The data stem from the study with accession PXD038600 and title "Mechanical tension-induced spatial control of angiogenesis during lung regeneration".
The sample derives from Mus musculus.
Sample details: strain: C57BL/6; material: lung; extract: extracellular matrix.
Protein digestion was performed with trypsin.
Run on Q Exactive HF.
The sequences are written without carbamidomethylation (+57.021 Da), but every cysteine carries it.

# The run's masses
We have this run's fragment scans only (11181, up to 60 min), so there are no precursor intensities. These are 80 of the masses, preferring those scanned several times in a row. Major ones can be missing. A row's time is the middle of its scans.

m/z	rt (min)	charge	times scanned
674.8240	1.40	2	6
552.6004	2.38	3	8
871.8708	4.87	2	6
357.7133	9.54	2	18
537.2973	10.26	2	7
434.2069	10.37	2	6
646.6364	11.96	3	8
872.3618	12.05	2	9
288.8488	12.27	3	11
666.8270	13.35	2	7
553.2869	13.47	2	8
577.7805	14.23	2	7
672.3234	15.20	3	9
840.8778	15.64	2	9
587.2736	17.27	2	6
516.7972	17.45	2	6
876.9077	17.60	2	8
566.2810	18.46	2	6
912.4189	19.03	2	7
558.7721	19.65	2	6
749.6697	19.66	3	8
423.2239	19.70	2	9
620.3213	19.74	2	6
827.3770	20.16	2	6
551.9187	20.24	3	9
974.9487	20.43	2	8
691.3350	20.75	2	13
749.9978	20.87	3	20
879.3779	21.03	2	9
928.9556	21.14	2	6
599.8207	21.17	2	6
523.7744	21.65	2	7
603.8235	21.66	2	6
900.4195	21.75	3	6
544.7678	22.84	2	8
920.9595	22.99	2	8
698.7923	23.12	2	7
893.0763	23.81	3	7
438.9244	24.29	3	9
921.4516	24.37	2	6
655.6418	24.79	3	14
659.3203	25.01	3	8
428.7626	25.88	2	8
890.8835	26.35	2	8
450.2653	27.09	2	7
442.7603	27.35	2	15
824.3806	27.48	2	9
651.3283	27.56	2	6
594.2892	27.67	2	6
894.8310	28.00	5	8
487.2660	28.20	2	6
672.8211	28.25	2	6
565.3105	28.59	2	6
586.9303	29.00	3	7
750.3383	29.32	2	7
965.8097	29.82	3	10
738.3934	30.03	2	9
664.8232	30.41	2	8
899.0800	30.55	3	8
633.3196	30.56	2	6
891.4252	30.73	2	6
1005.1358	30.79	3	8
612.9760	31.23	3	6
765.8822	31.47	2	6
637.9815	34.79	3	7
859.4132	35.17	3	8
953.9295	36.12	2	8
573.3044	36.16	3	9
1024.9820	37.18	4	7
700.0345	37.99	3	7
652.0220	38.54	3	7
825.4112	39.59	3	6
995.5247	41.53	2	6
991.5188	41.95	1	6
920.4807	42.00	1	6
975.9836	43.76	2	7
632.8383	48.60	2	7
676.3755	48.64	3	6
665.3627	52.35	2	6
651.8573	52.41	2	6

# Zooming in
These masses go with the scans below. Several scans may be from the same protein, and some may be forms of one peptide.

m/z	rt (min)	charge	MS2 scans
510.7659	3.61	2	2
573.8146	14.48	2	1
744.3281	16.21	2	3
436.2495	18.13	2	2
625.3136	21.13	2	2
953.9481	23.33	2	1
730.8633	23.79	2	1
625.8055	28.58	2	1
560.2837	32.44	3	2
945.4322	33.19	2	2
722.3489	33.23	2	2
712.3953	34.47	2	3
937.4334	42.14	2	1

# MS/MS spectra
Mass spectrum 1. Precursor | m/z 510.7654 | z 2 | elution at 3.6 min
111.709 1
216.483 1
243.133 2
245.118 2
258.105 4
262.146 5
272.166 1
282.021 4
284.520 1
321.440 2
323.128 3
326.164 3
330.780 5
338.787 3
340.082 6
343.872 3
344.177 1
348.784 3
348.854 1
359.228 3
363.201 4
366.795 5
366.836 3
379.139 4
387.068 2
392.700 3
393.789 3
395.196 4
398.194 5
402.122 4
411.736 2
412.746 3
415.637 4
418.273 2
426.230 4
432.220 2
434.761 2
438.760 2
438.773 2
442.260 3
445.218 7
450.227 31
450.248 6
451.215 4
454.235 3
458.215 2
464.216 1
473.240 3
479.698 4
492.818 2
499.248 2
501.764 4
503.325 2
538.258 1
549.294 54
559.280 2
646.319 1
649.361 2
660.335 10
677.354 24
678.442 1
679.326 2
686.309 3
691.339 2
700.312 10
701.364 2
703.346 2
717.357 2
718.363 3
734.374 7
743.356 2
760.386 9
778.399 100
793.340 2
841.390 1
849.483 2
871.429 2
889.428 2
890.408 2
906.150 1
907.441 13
Fragment matches: 262.15 [y2] | 363.20 [y3] | 450.23 [y4] | 549.29 [y5] | 677.35 [y6] | 778.40 [y7] | 907.44 [y8] | 243.13 [b2] | 344.18 [b3] | 245.12 [y2-NH3] | 432.22 [y4-H2O] | 660.34 [y6-NH3] | 760.39 [y7-H2O] | 889.43 [y8-H2O] | 890.41 [y8-NH3] | 445.22 [y8-H2O(2+)] | 326.16 [b3-H2O] | 501.76 [precursor-H2O(2+)]
Hits:
1) LETQVSTSR	almost certain
Source protein: Laminin subunit beta-3 (Lamb3, Q61087)

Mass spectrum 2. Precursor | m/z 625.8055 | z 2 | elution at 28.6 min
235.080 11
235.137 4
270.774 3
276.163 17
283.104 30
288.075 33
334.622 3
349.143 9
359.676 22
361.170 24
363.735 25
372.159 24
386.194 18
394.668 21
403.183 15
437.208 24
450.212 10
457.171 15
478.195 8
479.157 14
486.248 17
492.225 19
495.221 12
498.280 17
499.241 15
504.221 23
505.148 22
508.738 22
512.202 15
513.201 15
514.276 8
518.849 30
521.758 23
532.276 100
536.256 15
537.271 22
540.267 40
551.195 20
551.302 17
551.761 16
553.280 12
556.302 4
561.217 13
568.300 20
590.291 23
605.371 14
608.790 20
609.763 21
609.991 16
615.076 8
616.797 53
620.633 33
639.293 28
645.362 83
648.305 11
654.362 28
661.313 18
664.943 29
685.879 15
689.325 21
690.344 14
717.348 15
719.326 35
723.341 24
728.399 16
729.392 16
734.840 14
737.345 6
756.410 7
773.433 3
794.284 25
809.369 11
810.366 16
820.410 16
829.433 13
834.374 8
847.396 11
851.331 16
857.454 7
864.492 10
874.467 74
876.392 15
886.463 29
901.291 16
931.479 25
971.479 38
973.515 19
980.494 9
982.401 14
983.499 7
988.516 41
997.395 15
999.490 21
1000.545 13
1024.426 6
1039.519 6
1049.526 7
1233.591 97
Fragment matches: 276.16 [y2] | 532.28 [y4] | 645.36 [y5] | 773.43 [y6] | 874.47 [y7] | 988.52 [y8] | 568.30 [y9(2+)] | 478.20 [b4] | 719.33 [b6] | 847.40 [b7] | 514.28 [y4-H2O] | 756.41 [y6-NH3] | 857.45 [y7-NH3] | 971.48 [y8-NH3] | 486.25 [y8-NH3(2+)] | 616.80 [precursor-H2O(2+)]
Hits:
1) N[Deamidated]FNTQLQQTR	highly likely
Source protein: Laminin subunit beta-3 (Lamb3, Q61087)

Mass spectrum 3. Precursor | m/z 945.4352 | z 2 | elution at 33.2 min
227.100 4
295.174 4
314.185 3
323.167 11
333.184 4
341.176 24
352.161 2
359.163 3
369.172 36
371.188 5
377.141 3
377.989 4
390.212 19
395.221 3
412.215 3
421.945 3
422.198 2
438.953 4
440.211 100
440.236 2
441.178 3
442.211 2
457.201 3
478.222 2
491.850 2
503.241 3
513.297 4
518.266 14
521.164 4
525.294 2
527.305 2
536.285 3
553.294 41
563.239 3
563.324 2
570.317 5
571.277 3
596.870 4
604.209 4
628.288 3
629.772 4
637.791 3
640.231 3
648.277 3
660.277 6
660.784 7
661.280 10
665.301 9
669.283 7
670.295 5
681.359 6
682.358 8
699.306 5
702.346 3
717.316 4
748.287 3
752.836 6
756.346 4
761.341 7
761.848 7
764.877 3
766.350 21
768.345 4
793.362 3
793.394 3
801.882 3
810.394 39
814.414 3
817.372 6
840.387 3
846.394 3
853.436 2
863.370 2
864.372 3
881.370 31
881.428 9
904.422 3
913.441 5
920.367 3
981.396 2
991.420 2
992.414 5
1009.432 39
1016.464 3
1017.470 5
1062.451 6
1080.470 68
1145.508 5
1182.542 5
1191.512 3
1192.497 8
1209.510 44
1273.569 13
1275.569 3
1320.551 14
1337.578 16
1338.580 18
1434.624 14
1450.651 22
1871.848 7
Fragment matches: 333.18 [y3] | 390.21 [y4] | 518.27 [y5] | 665.30 [y6] | 766.35 [y7] | 881.37 [y8] | 1009.43 [y9] | 1080.47 [y10] | 1209.51 [y11] | 1337.58 [y12] | 669.28 [y12(2+)] | 1450.65 [y13] | 761.34 [y14(2+)] | 369.17 [b4] | 440.21 [b5] | 553.29 [b6] | 681.36 [b7] | 810.39 [b8] | 881.43 [b9] | 648.28 [y6-NH3] | 702.35 [y7-CH4SO] | 817.37 [y8-CH4SO] | 863.37 [y8-H2O] | 991.42 [y9-H2O] | 992.41 [y9-NH3] | 1016.46 [y10-CH4SO] | 1062.45 [y10-H2O] | 1145.51 [y11-CH4SO] | 1191.51 [y11-H2O] | 1192.50 [y11-NH3] | 1273.57 [y12-CH4SO] | 1320.55 [y12-NH3] | 660.28 [y12-H2O(2+)] | 660.78 [y12-NH3(2+)] | 717.32 [y13-NH3(2+)] | 752.84 [y14-NH3(2+)] | 801.88 [y15-H2O(2+)] | 422.20 [b5-H2O] | 793.36 [b8-NH3] | 412.22 [a5] | 853.44 [a9] | 371.19 [internal-LQE] | 457.20 [internal-QEAQ] | 661.28 [y12-NH3(2+)+i] | 761.85 [y14(2+)+i] | 864.37 [y8-H2O+i] | 1338.58 [y12+i]
Hits:
1) [Gln->pyro-Glu]-QGTVALQEAQDTM[Oxidation]QGTGR	almost certain
Source protein: Laminin subunit beta-3 (Lamb3, Q61087)

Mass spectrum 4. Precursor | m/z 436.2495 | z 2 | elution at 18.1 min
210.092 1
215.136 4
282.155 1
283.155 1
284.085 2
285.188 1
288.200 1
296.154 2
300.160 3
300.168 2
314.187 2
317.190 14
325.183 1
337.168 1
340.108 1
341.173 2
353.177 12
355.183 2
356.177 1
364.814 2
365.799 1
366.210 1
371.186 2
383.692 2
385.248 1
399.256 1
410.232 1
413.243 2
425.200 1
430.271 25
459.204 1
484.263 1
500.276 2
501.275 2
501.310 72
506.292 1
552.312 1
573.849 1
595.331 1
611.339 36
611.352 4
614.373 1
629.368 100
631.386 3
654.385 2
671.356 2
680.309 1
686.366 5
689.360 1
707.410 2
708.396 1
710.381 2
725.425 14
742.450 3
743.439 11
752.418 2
Fragment matches: 317.19 [y3] | 430.27 [y4] | 501.31 [y5] | 629.37 [y6] | 742.45 [y7] | 371.19 [b3] | 300.16 [y3-NH3] | 413.24 [y4-NH3] | 725.43 [y7-NH3] | 353.18 [b3-H2O] | 425.20 [b4-NH3] | 215.14 [a2]
Hits:
1) EIQAIAAR	almost certain
Source protein: Laminin subunit beta-3 (Lamb3, Q61087)

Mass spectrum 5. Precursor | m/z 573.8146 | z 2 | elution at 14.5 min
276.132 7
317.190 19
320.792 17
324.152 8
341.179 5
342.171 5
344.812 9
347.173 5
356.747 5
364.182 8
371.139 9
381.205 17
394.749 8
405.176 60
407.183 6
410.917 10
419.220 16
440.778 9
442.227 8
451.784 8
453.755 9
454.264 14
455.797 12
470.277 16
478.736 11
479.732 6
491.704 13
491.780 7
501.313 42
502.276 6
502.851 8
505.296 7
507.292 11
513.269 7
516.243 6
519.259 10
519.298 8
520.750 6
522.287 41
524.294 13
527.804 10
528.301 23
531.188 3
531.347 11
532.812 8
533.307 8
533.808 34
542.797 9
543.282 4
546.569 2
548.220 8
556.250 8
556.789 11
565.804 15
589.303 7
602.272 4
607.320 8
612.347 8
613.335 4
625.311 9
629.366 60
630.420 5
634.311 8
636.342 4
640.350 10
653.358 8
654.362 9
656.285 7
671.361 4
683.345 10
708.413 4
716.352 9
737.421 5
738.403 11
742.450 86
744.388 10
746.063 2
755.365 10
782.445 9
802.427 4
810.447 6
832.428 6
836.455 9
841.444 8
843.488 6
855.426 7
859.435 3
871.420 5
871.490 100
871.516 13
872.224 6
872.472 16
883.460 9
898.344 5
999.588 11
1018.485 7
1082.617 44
Against scan 4, this peptide measures about 275.13 Da heavier. Recurring here: that scan's y3, y5, y6 and y7.
Fragment matches: 317.19 [y3] | 501.31 [y5] | 629.37 [y6] | 742.45 [y7] | 871.49 [y8] | 999.59 [y9] | 276.13 [b2] | 405.18 [b3] | 612.35 [y6-NH3] | 491.78 [y9-NH3(2+)] | 341.18 [b3-CH4SO] | 454.26 [b4-CH4SO] | 653.36 [b6-CH4SO] | 883.46 [b8-H2O] | 442.23 [internal-EIQA]
Hits:
1) M[Oxidation]KEIQAIAAR	almost certain
Source protein: Laminin subunit beta-3 (Lamb3, Q61087)

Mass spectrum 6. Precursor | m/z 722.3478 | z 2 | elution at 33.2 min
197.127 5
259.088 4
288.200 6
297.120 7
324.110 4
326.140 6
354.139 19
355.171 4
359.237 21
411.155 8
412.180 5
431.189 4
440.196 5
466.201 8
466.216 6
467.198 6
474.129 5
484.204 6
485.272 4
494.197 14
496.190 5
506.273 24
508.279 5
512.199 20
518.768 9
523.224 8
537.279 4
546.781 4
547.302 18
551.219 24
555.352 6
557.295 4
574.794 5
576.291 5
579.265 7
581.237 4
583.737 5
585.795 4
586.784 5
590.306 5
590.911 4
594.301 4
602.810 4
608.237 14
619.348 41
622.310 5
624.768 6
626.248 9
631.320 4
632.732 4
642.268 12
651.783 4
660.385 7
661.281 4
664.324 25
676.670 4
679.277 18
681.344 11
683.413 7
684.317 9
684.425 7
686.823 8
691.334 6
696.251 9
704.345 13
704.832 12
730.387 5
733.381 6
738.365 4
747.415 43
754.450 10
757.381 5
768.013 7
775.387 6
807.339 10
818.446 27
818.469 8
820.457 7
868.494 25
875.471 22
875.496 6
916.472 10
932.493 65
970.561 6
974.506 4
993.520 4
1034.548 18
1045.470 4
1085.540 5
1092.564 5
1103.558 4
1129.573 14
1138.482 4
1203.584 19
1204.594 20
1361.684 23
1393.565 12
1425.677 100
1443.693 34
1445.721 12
Fragment matches: 288.20 [y2] | 359.24 [y3] | 506.27 [y4] | 619.35 [y5] | 747.42 [y6] | 818.45 [y7] | 875.47 [y8] | 932.49 [y9] | 1204.59 [y13] | 602.81 [y13(2+)] | 631.32 [y14(2+)] | 297.12 [b4] | 354.14 [b5] | 411.16 [b6] | 512.20 [b7] | 626.25 [b9] | 683.41 [y6-CH4SO] | 730.39 [y6-NH3] | 754.45 [y7-CH4SO] | 868.49 [y9-CH4SO] | 508.28 [y10-H2O(2+)] | 537.28 [y11-NH3(2+)] | 1129.57 [y12-H2O] | 594.30 [y13-NH3(2+)] | 622.31 [y14-H2O(2+)] | 494.20 [b7-H2O] | 551.22 [b8-H2O] | 608.24 [b9-H2O] | 679.28 [b10-H2O] | 807.34 [b11-H2O] | 1138.48 [b14-H2O] | 1443.69 [precursor]
Hits:
1) [Gln->pyro-Glu]-QAGGGGTGGAQLM[Oxidation]ALR	almost certain
Source protein: Laminin subunit beta-3 (Lamb3, Q61087)

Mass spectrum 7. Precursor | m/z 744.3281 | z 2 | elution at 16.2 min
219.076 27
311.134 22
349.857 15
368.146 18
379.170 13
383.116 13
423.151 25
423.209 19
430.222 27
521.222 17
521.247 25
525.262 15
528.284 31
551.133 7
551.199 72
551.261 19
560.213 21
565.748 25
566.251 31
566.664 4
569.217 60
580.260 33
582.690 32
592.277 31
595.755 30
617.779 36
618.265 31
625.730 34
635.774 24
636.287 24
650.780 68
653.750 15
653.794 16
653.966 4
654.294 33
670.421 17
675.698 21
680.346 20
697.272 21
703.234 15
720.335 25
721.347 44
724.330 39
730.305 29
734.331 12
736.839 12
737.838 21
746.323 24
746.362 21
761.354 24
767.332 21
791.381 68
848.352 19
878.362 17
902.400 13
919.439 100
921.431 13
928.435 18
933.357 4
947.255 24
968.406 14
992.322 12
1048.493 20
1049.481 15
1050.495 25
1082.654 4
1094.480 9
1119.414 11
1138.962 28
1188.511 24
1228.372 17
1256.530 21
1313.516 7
Fragment matches: 521.25 [y4] | 592.28 [y5] | 720.34 [y6] | 791.38 [y7] | 919.44 [y8] | 1048.49 [y9] | 311.13 [b3] | 569.22 [b5] | 697.27 [b6] | 1313.52 [b12] | 528.28 [y5-CH4SO] | 902.40 [y8-NH3] | 580.26 [y10-H2O(2+)] | 423.15 [b4-NH3] | 551.20 [b5-H2O] | 878.36 [b8-H2O]
Hits:
1) [Gln->pyro-Glu]-QAQEEQAQAM[Oxidation]QAR	almost certain
Source protein: Laminin subunit beta-3 (Lamb3, Q61087)

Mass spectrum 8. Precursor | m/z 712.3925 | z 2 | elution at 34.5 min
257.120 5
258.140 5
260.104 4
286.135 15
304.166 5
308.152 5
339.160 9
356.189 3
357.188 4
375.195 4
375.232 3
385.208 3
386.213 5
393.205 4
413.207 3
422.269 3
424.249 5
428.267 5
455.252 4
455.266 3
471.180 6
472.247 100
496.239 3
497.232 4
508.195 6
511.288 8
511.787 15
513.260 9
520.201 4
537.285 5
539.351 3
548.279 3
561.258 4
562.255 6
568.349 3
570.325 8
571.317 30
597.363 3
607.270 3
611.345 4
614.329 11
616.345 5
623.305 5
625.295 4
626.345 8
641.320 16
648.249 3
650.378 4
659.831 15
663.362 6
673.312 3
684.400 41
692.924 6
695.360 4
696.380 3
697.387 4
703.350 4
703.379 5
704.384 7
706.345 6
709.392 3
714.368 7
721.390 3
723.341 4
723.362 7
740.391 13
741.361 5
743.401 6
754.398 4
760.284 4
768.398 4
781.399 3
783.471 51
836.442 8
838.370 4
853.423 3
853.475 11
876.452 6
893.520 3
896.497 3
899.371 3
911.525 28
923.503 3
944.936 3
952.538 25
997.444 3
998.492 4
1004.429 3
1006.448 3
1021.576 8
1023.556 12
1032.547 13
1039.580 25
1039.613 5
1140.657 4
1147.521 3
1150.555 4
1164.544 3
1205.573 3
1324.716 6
Fragment matches: 304.17 [y2] | 375.20 [y3] | 472.25 [y4] | 571.32 [y5] | 684.40 [y6] | 783.47 [y7] | 911.53 [y8] | 1039.58 [y9] | 1324.72 [y12] | 286.14 [b3] | 385.21 [b4] | 513.26 [b5] | 641.32 [b6] | 740.39 [b7] | 853.48 [b8] | 952.54 [b9] | 357.19 [y3-H2O] | 893.52 [y8-H2O] | 1021.58 [y9-H2O] | 511.29 [y9-H2O(2+)] | 511.79 [y9-NH3(2+)] | 496.24 [b5-NH3] | 623.31 [b6-H2O] | 723.36 [b7-NH3] | 836.44 [b8-NH3] | 258.14 [a3] | 703.38 [precursor-H2O(2+)] | 356.19 [internal-VQQ]
Hits:
1) VGEVQQVLVPAER	almost certain
Source protein: Laminin subunit beta-3 (Lamb3, Q61087)

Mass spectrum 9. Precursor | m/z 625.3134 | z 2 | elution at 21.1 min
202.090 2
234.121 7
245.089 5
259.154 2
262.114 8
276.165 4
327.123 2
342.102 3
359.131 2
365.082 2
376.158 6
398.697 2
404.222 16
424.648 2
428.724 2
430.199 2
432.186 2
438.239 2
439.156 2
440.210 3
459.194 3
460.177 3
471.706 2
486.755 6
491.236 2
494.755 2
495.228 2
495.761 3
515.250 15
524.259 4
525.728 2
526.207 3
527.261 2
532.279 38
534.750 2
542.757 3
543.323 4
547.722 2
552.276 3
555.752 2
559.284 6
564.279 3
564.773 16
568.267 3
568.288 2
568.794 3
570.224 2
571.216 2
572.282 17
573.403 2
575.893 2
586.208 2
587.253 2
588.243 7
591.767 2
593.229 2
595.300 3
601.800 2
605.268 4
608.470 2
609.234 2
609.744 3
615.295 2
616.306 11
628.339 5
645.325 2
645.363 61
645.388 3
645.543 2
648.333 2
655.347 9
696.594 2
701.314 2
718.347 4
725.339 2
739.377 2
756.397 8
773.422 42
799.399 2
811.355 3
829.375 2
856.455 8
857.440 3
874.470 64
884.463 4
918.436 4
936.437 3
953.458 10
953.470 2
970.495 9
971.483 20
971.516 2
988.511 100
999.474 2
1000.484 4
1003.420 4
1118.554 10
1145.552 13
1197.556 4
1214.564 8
Relative to scan 2, this peptide measures about 0.98 Da lighter. Shared peaks include that scan's y2, y4, y5, y6, y7, y8 and y9(2+). Moved by the same mass: scan 2's b6 to 718.35.
Fragment matches: 276.17 [y2] | 404.22 [y3] | 532.28 [y4] | 645.36 [y5] | 773.42 [y6] | 874.47 [y7] | 988.51 [y8] | 494.76 [y8(2+)] | 568.29 [y9(2+)] | 262.11 [b2] | 376.16 [b3] | 605.27 [b5] | 718.35 [b6] | 515.25 [y4-NH3] | 628.34 [y5-NH3] | 756.40 [y6-NH3] | 856.46 [y7-H2O] | 857.44 [y7-NH3] | 970.50 [y8-H2O] | 971.48 [y8-NH3] | 1118.55 [y9-NH3] | 559.28 [y9-H2O(2+)] | 245.09 [b2-NH3] | 359.13 [b3-NH3] | 459.19 [b4-H2O] | 460.18 [b4-NH3] | 587.25 [b5-H2O] | 588.24 [b5-NH3] | 701.31 [b6-NH3] | 829.38 [b7-NH3] | 234.12 [a2] | 616.31 [precursor-H2O(2+)] | 568.79 [y9(2+)+i]
Hits:
1) NFNTQLQQTR	almost certain
Source protein: Laminin subunit beta-3 (Lamb3, Q61087)

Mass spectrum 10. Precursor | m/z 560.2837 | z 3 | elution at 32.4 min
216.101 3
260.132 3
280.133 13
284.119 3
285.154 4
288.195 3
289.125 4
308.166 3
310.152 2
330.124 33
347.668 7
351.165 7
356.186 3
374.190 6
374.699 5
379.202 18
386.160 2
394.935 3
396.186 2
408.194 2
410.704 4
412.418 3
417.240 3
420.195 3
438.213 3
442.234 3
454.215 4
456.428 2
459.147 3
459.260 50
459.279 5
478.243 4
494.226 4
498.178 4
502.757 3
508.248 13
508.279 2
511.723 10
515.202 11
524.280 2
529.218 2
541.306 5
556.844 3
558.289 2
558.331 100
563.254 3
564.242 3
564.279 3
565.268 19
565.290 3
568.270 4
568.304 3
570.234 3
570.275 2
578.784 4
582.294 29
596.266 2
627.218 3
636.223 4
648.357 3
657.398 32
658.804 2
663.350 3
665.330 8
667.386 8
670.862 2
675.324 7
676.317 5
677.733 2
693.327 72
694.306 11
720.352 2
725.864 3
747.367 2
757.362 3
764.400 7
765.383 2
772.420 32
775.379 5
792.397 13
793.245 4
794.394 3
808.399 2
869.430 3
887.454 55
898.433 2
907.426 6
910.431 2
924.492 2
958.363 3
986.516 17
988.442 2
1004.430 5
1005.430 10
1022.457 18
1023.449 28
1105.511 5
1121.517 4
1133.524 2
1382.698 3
Fragment matches: 459.26 [y4] | 558.33 [y5] | 657.40 [y6] | 772.42 [y7] | 887.45 [y8] | 986.52 [y9] | 280.13 [b3] | 379.20 [b4] | 508.25 [b5] | 565.27 [b6] | 693.33 [b7] | 792.40 [b8] | 907.43 [b9] | 454.22 [b9(2+)] | 1022.46 [b10] | 511.72 [b10(2+)] | 1121.52 [b11] | 442.23 [y4-NH3] | 541.31 [y5-NH3] | 869.43 [y8-H2O] | 1382.70 [y13-NH3] | 675.32 [b7-H2O] | 775.38 [b8-NH3] | 1004.43 [b10-H2O] | 1005.43 [b10-NH3] | 665.33 [a7] | 764.40 [a8] | 285.15 [internal-GQV] | 330.12 [internal-VDD]
Hits:
1) AHAVEGQVDDVVGNLR	almost certain
Source protein: Laminin subunit beta-3 (Lamb3, Q61087)

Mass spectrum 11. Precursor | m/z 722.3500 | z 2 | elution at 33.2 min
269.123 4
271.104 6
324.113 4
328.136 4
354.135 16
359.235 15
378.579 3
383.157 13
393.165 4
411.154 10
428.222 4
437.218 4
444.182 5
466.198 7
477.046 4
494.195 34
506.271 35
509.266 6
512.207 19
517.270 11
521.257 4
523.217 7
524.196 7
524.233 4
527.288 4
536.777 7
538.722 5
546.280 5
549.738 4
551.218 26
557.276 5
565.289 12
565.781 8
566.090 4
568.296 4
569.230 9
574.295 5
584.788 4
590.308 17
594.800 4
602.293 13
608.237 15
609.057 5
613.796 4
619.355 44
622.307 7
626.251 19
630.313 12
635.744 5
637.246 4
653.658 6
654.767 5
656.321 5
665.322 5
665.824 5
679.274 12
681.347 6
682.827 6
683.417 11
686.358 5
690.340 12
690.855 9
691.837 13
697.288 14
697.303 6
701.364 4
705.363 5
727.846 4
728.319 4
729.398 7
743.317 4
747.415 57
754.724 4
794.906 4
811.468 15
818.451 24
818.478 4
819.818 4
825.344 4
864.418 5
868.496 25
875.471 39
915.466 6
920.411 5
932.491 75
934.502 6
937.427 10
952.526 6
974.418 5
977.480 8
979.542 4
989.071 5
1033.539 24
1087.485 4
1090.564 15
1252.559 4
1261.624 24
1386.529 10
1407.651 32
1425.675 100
The same precursor as scan 6 and at about the same time. Shared peaks include scan 6's b9, y3, y4, y5, y6, y7, y8 and y9.
Fragment matches: 359.24 [y3] | 506.27 [y4] | 619.36 [y5] | 747.42 [y6] | 818.45 [y7] | 875.47 [y8] | 932.49 [y9] | 1033.54 [y10] | 517.27 [y10(2+)] | 1090.56 [y11] | 574.30 [y12(2+)] | 1261.62 [y14] | 354.14 [b5] | 411.15 [b6] | 512.21 [b7] | 569.23 [b8] | 626.25 [b9] | 697.29 [b10] | 825.34 [b11] | 683.42 [y6-CH4SO] | 811.47 [y8-CH4SO] | 868.50 [y9-CH4SO] | 915.47 [y9-NH3] | 536.78 [y11-H2O(2+)] | 565.29 [y12-H2O(2+)] | 565.78 [y12-NH3(2+)] | 622.31 [y14-H2O(2+)] | 494.20 [b7-H2O] | 551.22 [b8-H2O] | 608.24 [b9-H2O] | 679.27 [b10-H2O] | 920.41 [b12-H2O] | 1252.56 [b15-NH3]
Hits:
1) [Gln->pyro-Glu]-QAGGGGTGGAQLM[Oxidation]ALR	almost certain
Source protein: Laminin subunit beta-3 (Lamb3, Q61087)

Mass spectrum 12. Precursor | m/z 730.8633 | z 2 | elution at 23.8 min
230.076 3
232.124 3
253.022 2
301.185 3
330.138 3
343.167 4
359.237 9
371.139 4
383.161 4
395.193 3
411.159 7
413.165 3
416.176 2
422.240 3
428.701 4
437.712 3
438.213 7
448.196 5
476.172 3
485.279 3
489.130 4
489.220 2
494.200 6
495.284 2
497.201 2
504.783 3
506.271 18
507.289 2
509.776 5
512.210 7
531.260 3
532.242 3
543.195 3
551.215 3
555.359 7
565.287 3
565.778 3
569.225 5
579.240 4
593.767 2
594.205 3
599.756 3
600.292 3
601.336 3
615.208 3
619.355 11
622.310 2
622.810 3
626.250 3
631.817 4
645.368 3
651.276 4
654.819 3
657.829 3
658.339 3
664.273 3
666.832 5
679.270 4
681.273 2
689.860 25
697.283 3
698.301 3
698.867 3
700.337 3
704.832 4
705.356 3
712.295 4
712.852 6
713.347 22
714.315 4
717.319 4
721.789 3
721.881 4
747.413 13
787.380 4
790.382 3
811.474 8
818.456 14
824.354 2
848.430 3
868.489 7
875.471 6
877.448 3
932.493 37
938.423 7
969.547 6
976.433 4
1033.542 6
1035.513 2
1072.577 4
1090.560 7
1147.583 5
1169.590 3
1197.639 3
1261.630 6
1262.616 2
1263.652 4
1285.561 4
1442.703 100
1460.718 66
Against scan 11, the neutral mass is about 17.03 Da heavier. Shared peaks include scan 11's y5, y6, y7, y8, y9, y10, y11 and y14. Moved by the same mass: that scan's b10 to 714.32.
Fragment matches: 359.24 [y3] | 506.27 [y4] | 619.36 [y5] | 747.41 [y6] | 818.46 [y7] | 875.47 [y8] | 932.49 [y9] | 1033.54 [y10] | 1090.56 [y11] | 1147.58 [y12] | 1261.63 [y14] | 666.83 [y15(2+)] | 714.32 [b10] | 555.36 [y5-CH4SO] | 811.47 [y8-CH4SO] | 868.49 [y9-CH4SO] | 969.55 [y10-CH4SO] | 565.29 [y12-H2O(2+)] | 565.78 [y12-NH3(2+)] | 622.31 [y14-H2O(2+)] | 622.81 [y14-NH3(2+)] | 657.83 [y15-H2O(2+)] | 411.16 [b6-NH3] | 512.21 [b7-NH3] | 569.23 [b8-NH3] | 626.25 [b9-NH3] | 697.28 [b10-NH3] | 824.35 [b11-H2O] | 938.42 [b12-NH3] | 698.87 [precursor-CH4SO(2+)] | 1460.72 [precursor]
Hits:
1) QAGGGGTGGAQLM[Oxidation]ALR	almost certain
Source protein: Laminin subunit beta-3 (Lamb3, Q61087)

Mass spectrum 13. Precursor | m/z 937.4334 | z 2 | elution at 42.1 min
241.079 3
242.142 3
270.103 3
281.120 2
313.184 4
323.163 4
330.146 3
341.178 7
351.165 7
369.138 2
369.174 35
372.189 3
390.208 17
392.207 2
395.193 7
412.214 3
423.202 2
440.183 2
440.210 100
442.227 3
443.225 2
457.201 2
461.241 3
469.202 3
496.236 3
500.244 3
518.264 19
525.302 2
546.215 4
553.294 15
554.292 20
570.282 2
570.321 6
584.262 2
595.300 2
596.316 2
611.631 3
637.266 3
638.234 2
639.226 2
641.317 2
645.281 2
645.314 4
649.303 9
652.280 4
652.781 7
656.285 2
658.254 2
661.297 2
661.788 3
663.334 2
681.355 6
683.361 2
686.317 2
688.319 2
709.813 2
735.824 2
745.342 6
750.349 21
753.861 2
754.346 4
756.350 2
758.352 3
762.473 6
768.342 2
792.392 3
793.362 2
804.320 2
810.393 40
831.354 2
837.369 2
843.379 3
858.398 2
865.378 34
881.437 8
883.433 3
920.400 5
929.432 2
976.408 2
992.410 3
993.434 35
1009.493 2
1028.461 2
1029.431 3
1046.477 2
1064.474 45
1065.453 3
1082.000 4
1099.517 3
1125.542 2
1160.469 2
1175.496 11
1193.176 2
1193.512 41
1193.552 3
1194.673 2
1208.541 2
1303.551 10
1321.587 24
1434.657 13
Relative to scan 3, this peptide measures about 16.00 Da lighter. Shared peaks include that scan's b4, b5, b6, b7, b8, b9, y4 and y5. Shifted by that mass: that scan's y6 to 649.30, y7 to 750.35, y8 to 865.38, y9 to 993.43, y10 to 1064.47.
Fragment matches: 390.21 [y4] | 518.26 [y5] | 649.30 [y6] | 750.35 [y7] | 865.38 [y8] | 993.43 [y9] | 1064.47 [y10] | 1193.51 [y11] | 1321.59 [y12] | 661.30 [y12(2+)] | 1434.66 [y13] | 270.10 [b3] | 369.17 [b4] | 440.21 [b5] | 553.29 [b6] | 681.36 [b7] | 810.39 [b8] | 881.44 [b9] | 1009.49 [b10] | 976.41 [y9-NH3] | 1175.50 [y11-H2O] | 1303.55 [y12-H2O] | 652.28 [y12-H2O(2+)] | 652.78 [y12-NH3(2+)] | 351.17 [b4-H2O] | 663.33 [b7-H2O] | 792.39 [b8-H2O] | 793.36 [b8-NH3] | 1208.54 [b12-NH3] | 341.18 [a4] | 412.21 [a5] | 525.30 [a6] | 313.18 [internal-ALQ] | 442.23 [internal-ALQE] | 457.20 [internal-QEAQ]
Hits:
1) [Gln->pyro-Glu]-QGTVALQEAQDTMQGTGR	almost certain
Source protein: Laminin subunit beta-3 (Lamb3, Q61087)

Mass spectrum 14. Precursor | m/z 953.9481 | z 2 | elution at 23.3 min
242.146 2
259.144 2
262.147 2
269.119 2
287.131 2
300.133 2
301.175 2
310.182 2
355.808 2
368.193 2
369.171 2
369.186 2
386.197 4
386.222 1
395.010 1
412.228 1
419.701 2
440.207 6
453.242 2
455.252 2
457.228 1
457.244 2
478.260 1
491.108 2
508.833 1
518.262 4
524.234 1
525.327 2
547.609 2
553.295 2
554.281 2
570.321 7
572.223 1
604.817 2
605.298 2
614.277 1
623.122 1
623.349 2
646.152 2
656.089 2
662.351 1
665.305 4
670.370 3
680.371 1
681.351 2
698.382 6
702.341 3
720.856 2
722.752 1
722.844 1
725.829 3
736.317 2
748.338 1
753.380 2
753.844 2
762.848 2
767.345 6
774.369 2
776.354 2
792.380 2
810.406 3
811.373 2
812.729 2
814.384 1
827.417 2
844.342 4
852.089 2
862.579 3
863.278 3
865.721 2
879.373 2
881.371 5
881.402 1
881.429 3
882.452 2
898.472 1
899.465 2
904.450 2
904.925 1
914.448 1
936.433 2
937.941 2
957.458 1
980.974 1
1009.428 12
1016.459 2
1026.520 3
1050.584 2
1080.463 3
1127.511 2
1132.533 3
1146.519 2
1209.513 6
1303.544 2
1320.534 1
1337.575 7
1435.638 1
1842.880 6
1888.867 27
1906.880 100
Relative to scan 3, this peptide measures about 17.03 Da heavier. Shared peaks include scan 3's y5, y6, y8, y9, y10, y11 and y12. Shifted by that mass: that scan's b4 to 386.20, b5 to 457.24, b6 to 570.32, b7 to 698.38, b8 to 827.42.
Fragment matches: 518.26 [y5] | 665.31 [y6] | 881.37 [y8] | 1009.43 [y9] | 1080.46 [y10] | 1209.51 [y11] | 1337.58 [y12] | 725.83 [y13(2+)] | 287.13 [b3] | 386.20 [b4] | 457.24 [b5] | 570.32 [b6] | 698.38 [b7] | 827.42 [b8] | 898.47 [b9] | 1026.52 [b10] | 748.34 [y7-H2O] | 1320.53 [y12-NH3] | 881.40 [y17-NH3(2+)] | 269.12 [b3-H2O] | 368.19 [b4-H2O] | 369.17 [b4-NH3] | 440.21 [b5-NH3] | 553.30 [b6-NH3] | 680.37 [b7-H2O] | 681.35 [b7-NH3] | 810.41 [b8-NH3] | 881.43 [b9-NH3] | 259.14 [a3] | 1906.88 [precursor]
Hits:
1) QGTVALQEAQDTM[Oxidation]QGTGR	almost certain
Source protein: Laminin subunit beta-3 (Lamb3, Q61087)

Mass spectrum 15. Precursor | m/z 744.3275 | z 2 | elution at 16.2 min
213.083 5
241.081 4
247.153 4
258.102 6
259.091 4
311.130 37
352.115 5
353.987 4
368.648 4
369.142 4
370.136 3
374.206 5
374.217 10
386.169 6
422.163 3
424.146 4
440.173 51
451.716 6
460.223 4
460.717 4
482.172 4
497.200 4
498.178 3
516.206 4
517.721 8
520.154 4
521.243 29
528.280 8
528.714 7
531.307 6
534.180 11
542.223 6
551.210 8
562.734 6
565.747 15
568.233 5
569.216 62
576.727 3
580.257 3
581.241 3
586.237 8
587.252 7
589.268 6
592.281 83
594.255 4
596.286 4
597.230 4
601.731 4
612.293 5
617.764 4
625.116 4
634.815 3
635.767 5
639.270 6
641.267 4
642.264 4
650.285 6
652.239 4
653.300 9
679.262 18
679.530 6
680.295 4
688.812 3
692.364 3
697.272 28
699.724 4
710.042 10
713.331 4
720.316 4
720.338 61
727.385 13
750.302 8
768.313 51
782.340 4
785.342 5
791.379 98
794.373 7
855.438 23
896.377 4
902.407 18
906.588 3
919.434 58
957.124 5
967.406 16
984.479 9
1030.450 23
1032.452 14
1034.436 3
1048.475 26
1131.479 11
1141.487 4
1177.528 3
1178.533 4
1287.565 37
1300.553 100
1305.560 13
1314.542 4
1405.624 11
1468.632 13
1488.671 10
The same precursor as scan 7 and at about the same time. Recurring here: scan 7's b5, b6, y4, y5, y6, y7, y8 and y9.
Fragment matches: 374.22 [y3] | 521.24 [y4] | 592.28 [y5] | 720.34 [y6] | 791.38 [y7] | 919.43 [y8] | 460.22 [y8(2+)] | 1048.48 [y9] | 1177.53 [y10] | 589.27 [y10(2+)] | 1305.56 [y11] | 653.30 [y11(2+)] | 688.81 [y12(2+)] | 311.13 [b3] | 440.17 [b4] | 569.22 [b5] | 697.27 [b6] | 768.31 [b7] | 896.38 [b8] | 967.41 [b9] | 727.39 [y7-CH4SO] | 855.44 [y8-CH4SO] | 902.41 [y8-NH3] | 451.72 [y8-NH3(2+)] | 984.48 [y9-CH4SO] | 1030.45 [y9-H2O] | 580.26 [y10-H2O(2+)] | 1287.57 [y11-H2O] | 680.30 [y12-NH3(2+)] | 422.16 [b4-H2O] | 551.21 [b5-H2O] | 679.26 [b6-H2O] | 750.30 [b7-H2O] | 241.08 [internal-EE-H2O] | 259.09 [internal-EE] | 1178.53 [y10+i]
Hits:
1) [Gln->pyro-Glu]-QAQEEQAQAM[Oxidation]QAR	almost certain
Source protein: Laminin subunit beta-3 (Lamb3, Q61087)

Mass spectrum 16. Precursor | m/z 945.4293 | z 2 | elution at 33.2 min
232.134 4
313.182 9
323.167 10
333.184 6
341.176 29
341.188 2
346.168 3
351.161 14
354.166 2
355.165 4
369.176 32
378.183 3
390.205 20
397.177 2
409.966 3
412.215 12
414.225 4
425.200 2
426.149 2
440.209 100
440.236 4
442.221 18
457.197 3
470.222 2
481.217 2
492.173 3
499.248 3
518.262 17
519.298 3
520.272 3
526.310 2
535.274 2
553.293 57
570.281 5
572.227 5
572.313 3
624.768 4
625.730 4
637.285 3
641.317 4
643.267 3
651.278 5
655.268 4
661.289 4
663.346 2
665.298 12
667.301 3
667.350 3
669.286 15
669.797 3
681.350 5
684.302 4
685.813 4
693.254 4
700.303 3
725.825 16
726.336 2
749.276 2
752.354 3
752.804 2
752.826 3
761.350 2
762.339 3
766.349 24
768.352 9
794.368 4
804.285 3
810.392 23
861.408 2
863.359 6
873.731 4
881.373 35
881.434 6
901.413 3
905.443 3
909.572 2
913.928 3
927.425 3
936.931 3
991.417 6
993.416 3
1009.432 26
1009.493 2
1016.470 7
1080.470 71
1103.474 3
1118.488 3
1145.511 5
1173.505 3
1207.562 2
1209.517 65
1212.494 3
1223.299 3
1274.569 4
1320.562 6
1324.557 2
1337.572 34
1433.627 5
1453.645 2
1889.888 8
Same precursor as scan 3 and at about the same time. The peaks in common include scan 3's y7, y8, y9, y10, y11, y12, y12(2+) and y14(2+).
Fragment matches: 333.18 [y3] | 390.21 [y4] | 518.26 [y5] | 665.30 [y6] | 766.35 [y7] | 881.37 [y8] | 1009.43 [y9] | 1080.47 [y10] | 1209.52 [y11] | 1337.57 [y12] | 669.29 [y12(2+)] | 725.83 [y13(2+)] | 761.35 [y14(2+)] | 861.41 [y16(2+)] | 369.18 [b4] | 440.21 [b5] | 553.29 [b6] | 681.35 [b7] | 810.39 [b8] | 881.43 [b9] | 1009.49 [b10] | 863.36 [y8-H2O] | 991.42 [y9-H2O] | 1016.47 [y10-CH4SO] | 1145.51 [y11-CH4SO] | 1320.56 [y12-NH3] | 637.29 [y12-CH4SO(2+)] | 1433.63 [y13-NH3] | 752.35 [y14-H2O(2+)] | 752.83 [y14-NH3(2+)] | 351.16 [b4-H2O] | 535.27 [b6-H2O] | 663.35 [b7-H2O] | 1207.56 [b12-H2O] | 412.22 [a5] | 936.93 [precursor-NH3(2+)] | 492.17 [internal-QDTM[Oxidation]]
Hits:
1) [Gln->pyro-Glu]-QGTVALQEAQDTM[Oxidation]QGTGR	almost certain
Source protein: Laminin subunit beta-3 (Lamb3, Q61087)

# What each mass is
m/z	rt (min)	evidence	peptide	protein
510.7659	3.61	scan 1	LETQVSTSR	Lamb3
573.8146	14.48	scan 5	M[Oxidation]KEIQAIAAR	Lamb3
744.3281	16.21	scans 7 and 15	[Gln->pyro-Glu]-QAQEEQAQAM[Oxidation]QAR	Lamb3
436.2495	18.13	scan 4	EIQAIAAR	Lamb3
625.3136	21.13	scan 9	NFNTQLQQTR	Lamb3
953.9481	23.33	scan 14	QGTVALQEAQDTM[Oxidation]QGTGR	Lamb3
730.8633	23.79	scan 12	QAGGGGTGGAQLM[Oxidation]ALR	Lamb3
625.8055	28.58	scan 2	N[Deamidated]FNTQLQQTR	Lamb3
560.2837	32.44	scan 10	AHAVEGQVDDVVGNLR	Lamb3
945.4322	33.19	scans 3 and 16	[Gln->pyro-Glu]-QGTVALQEAQDTM[Oxidation]QGTGR	Lamb3
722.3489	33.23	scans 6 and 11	[Gln->pyro-Glu]-QAGGGGTGGAQLM[Oxidation]ALR	Lamb3
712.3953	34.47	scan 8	VGEVQQVLVPAER	Lamb3
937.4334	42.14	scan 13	[Gln->pyro-Glu]-QGTVALQEAQDTMQGTGR	Lamb3

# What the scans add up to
- Scans 1, 2, 3, 4, 5, 6, 7, 8, 9, 10, 11, 12, 13, 14, 15 and 16: 9 peptides of Laminin subunit beta-3 (Lamb3, Q61087). These scans cover residues 752-767, 837-846, 866-874, 928-937, 969-1002, 1011-1023 and 1045-1057 of its 1168 residues.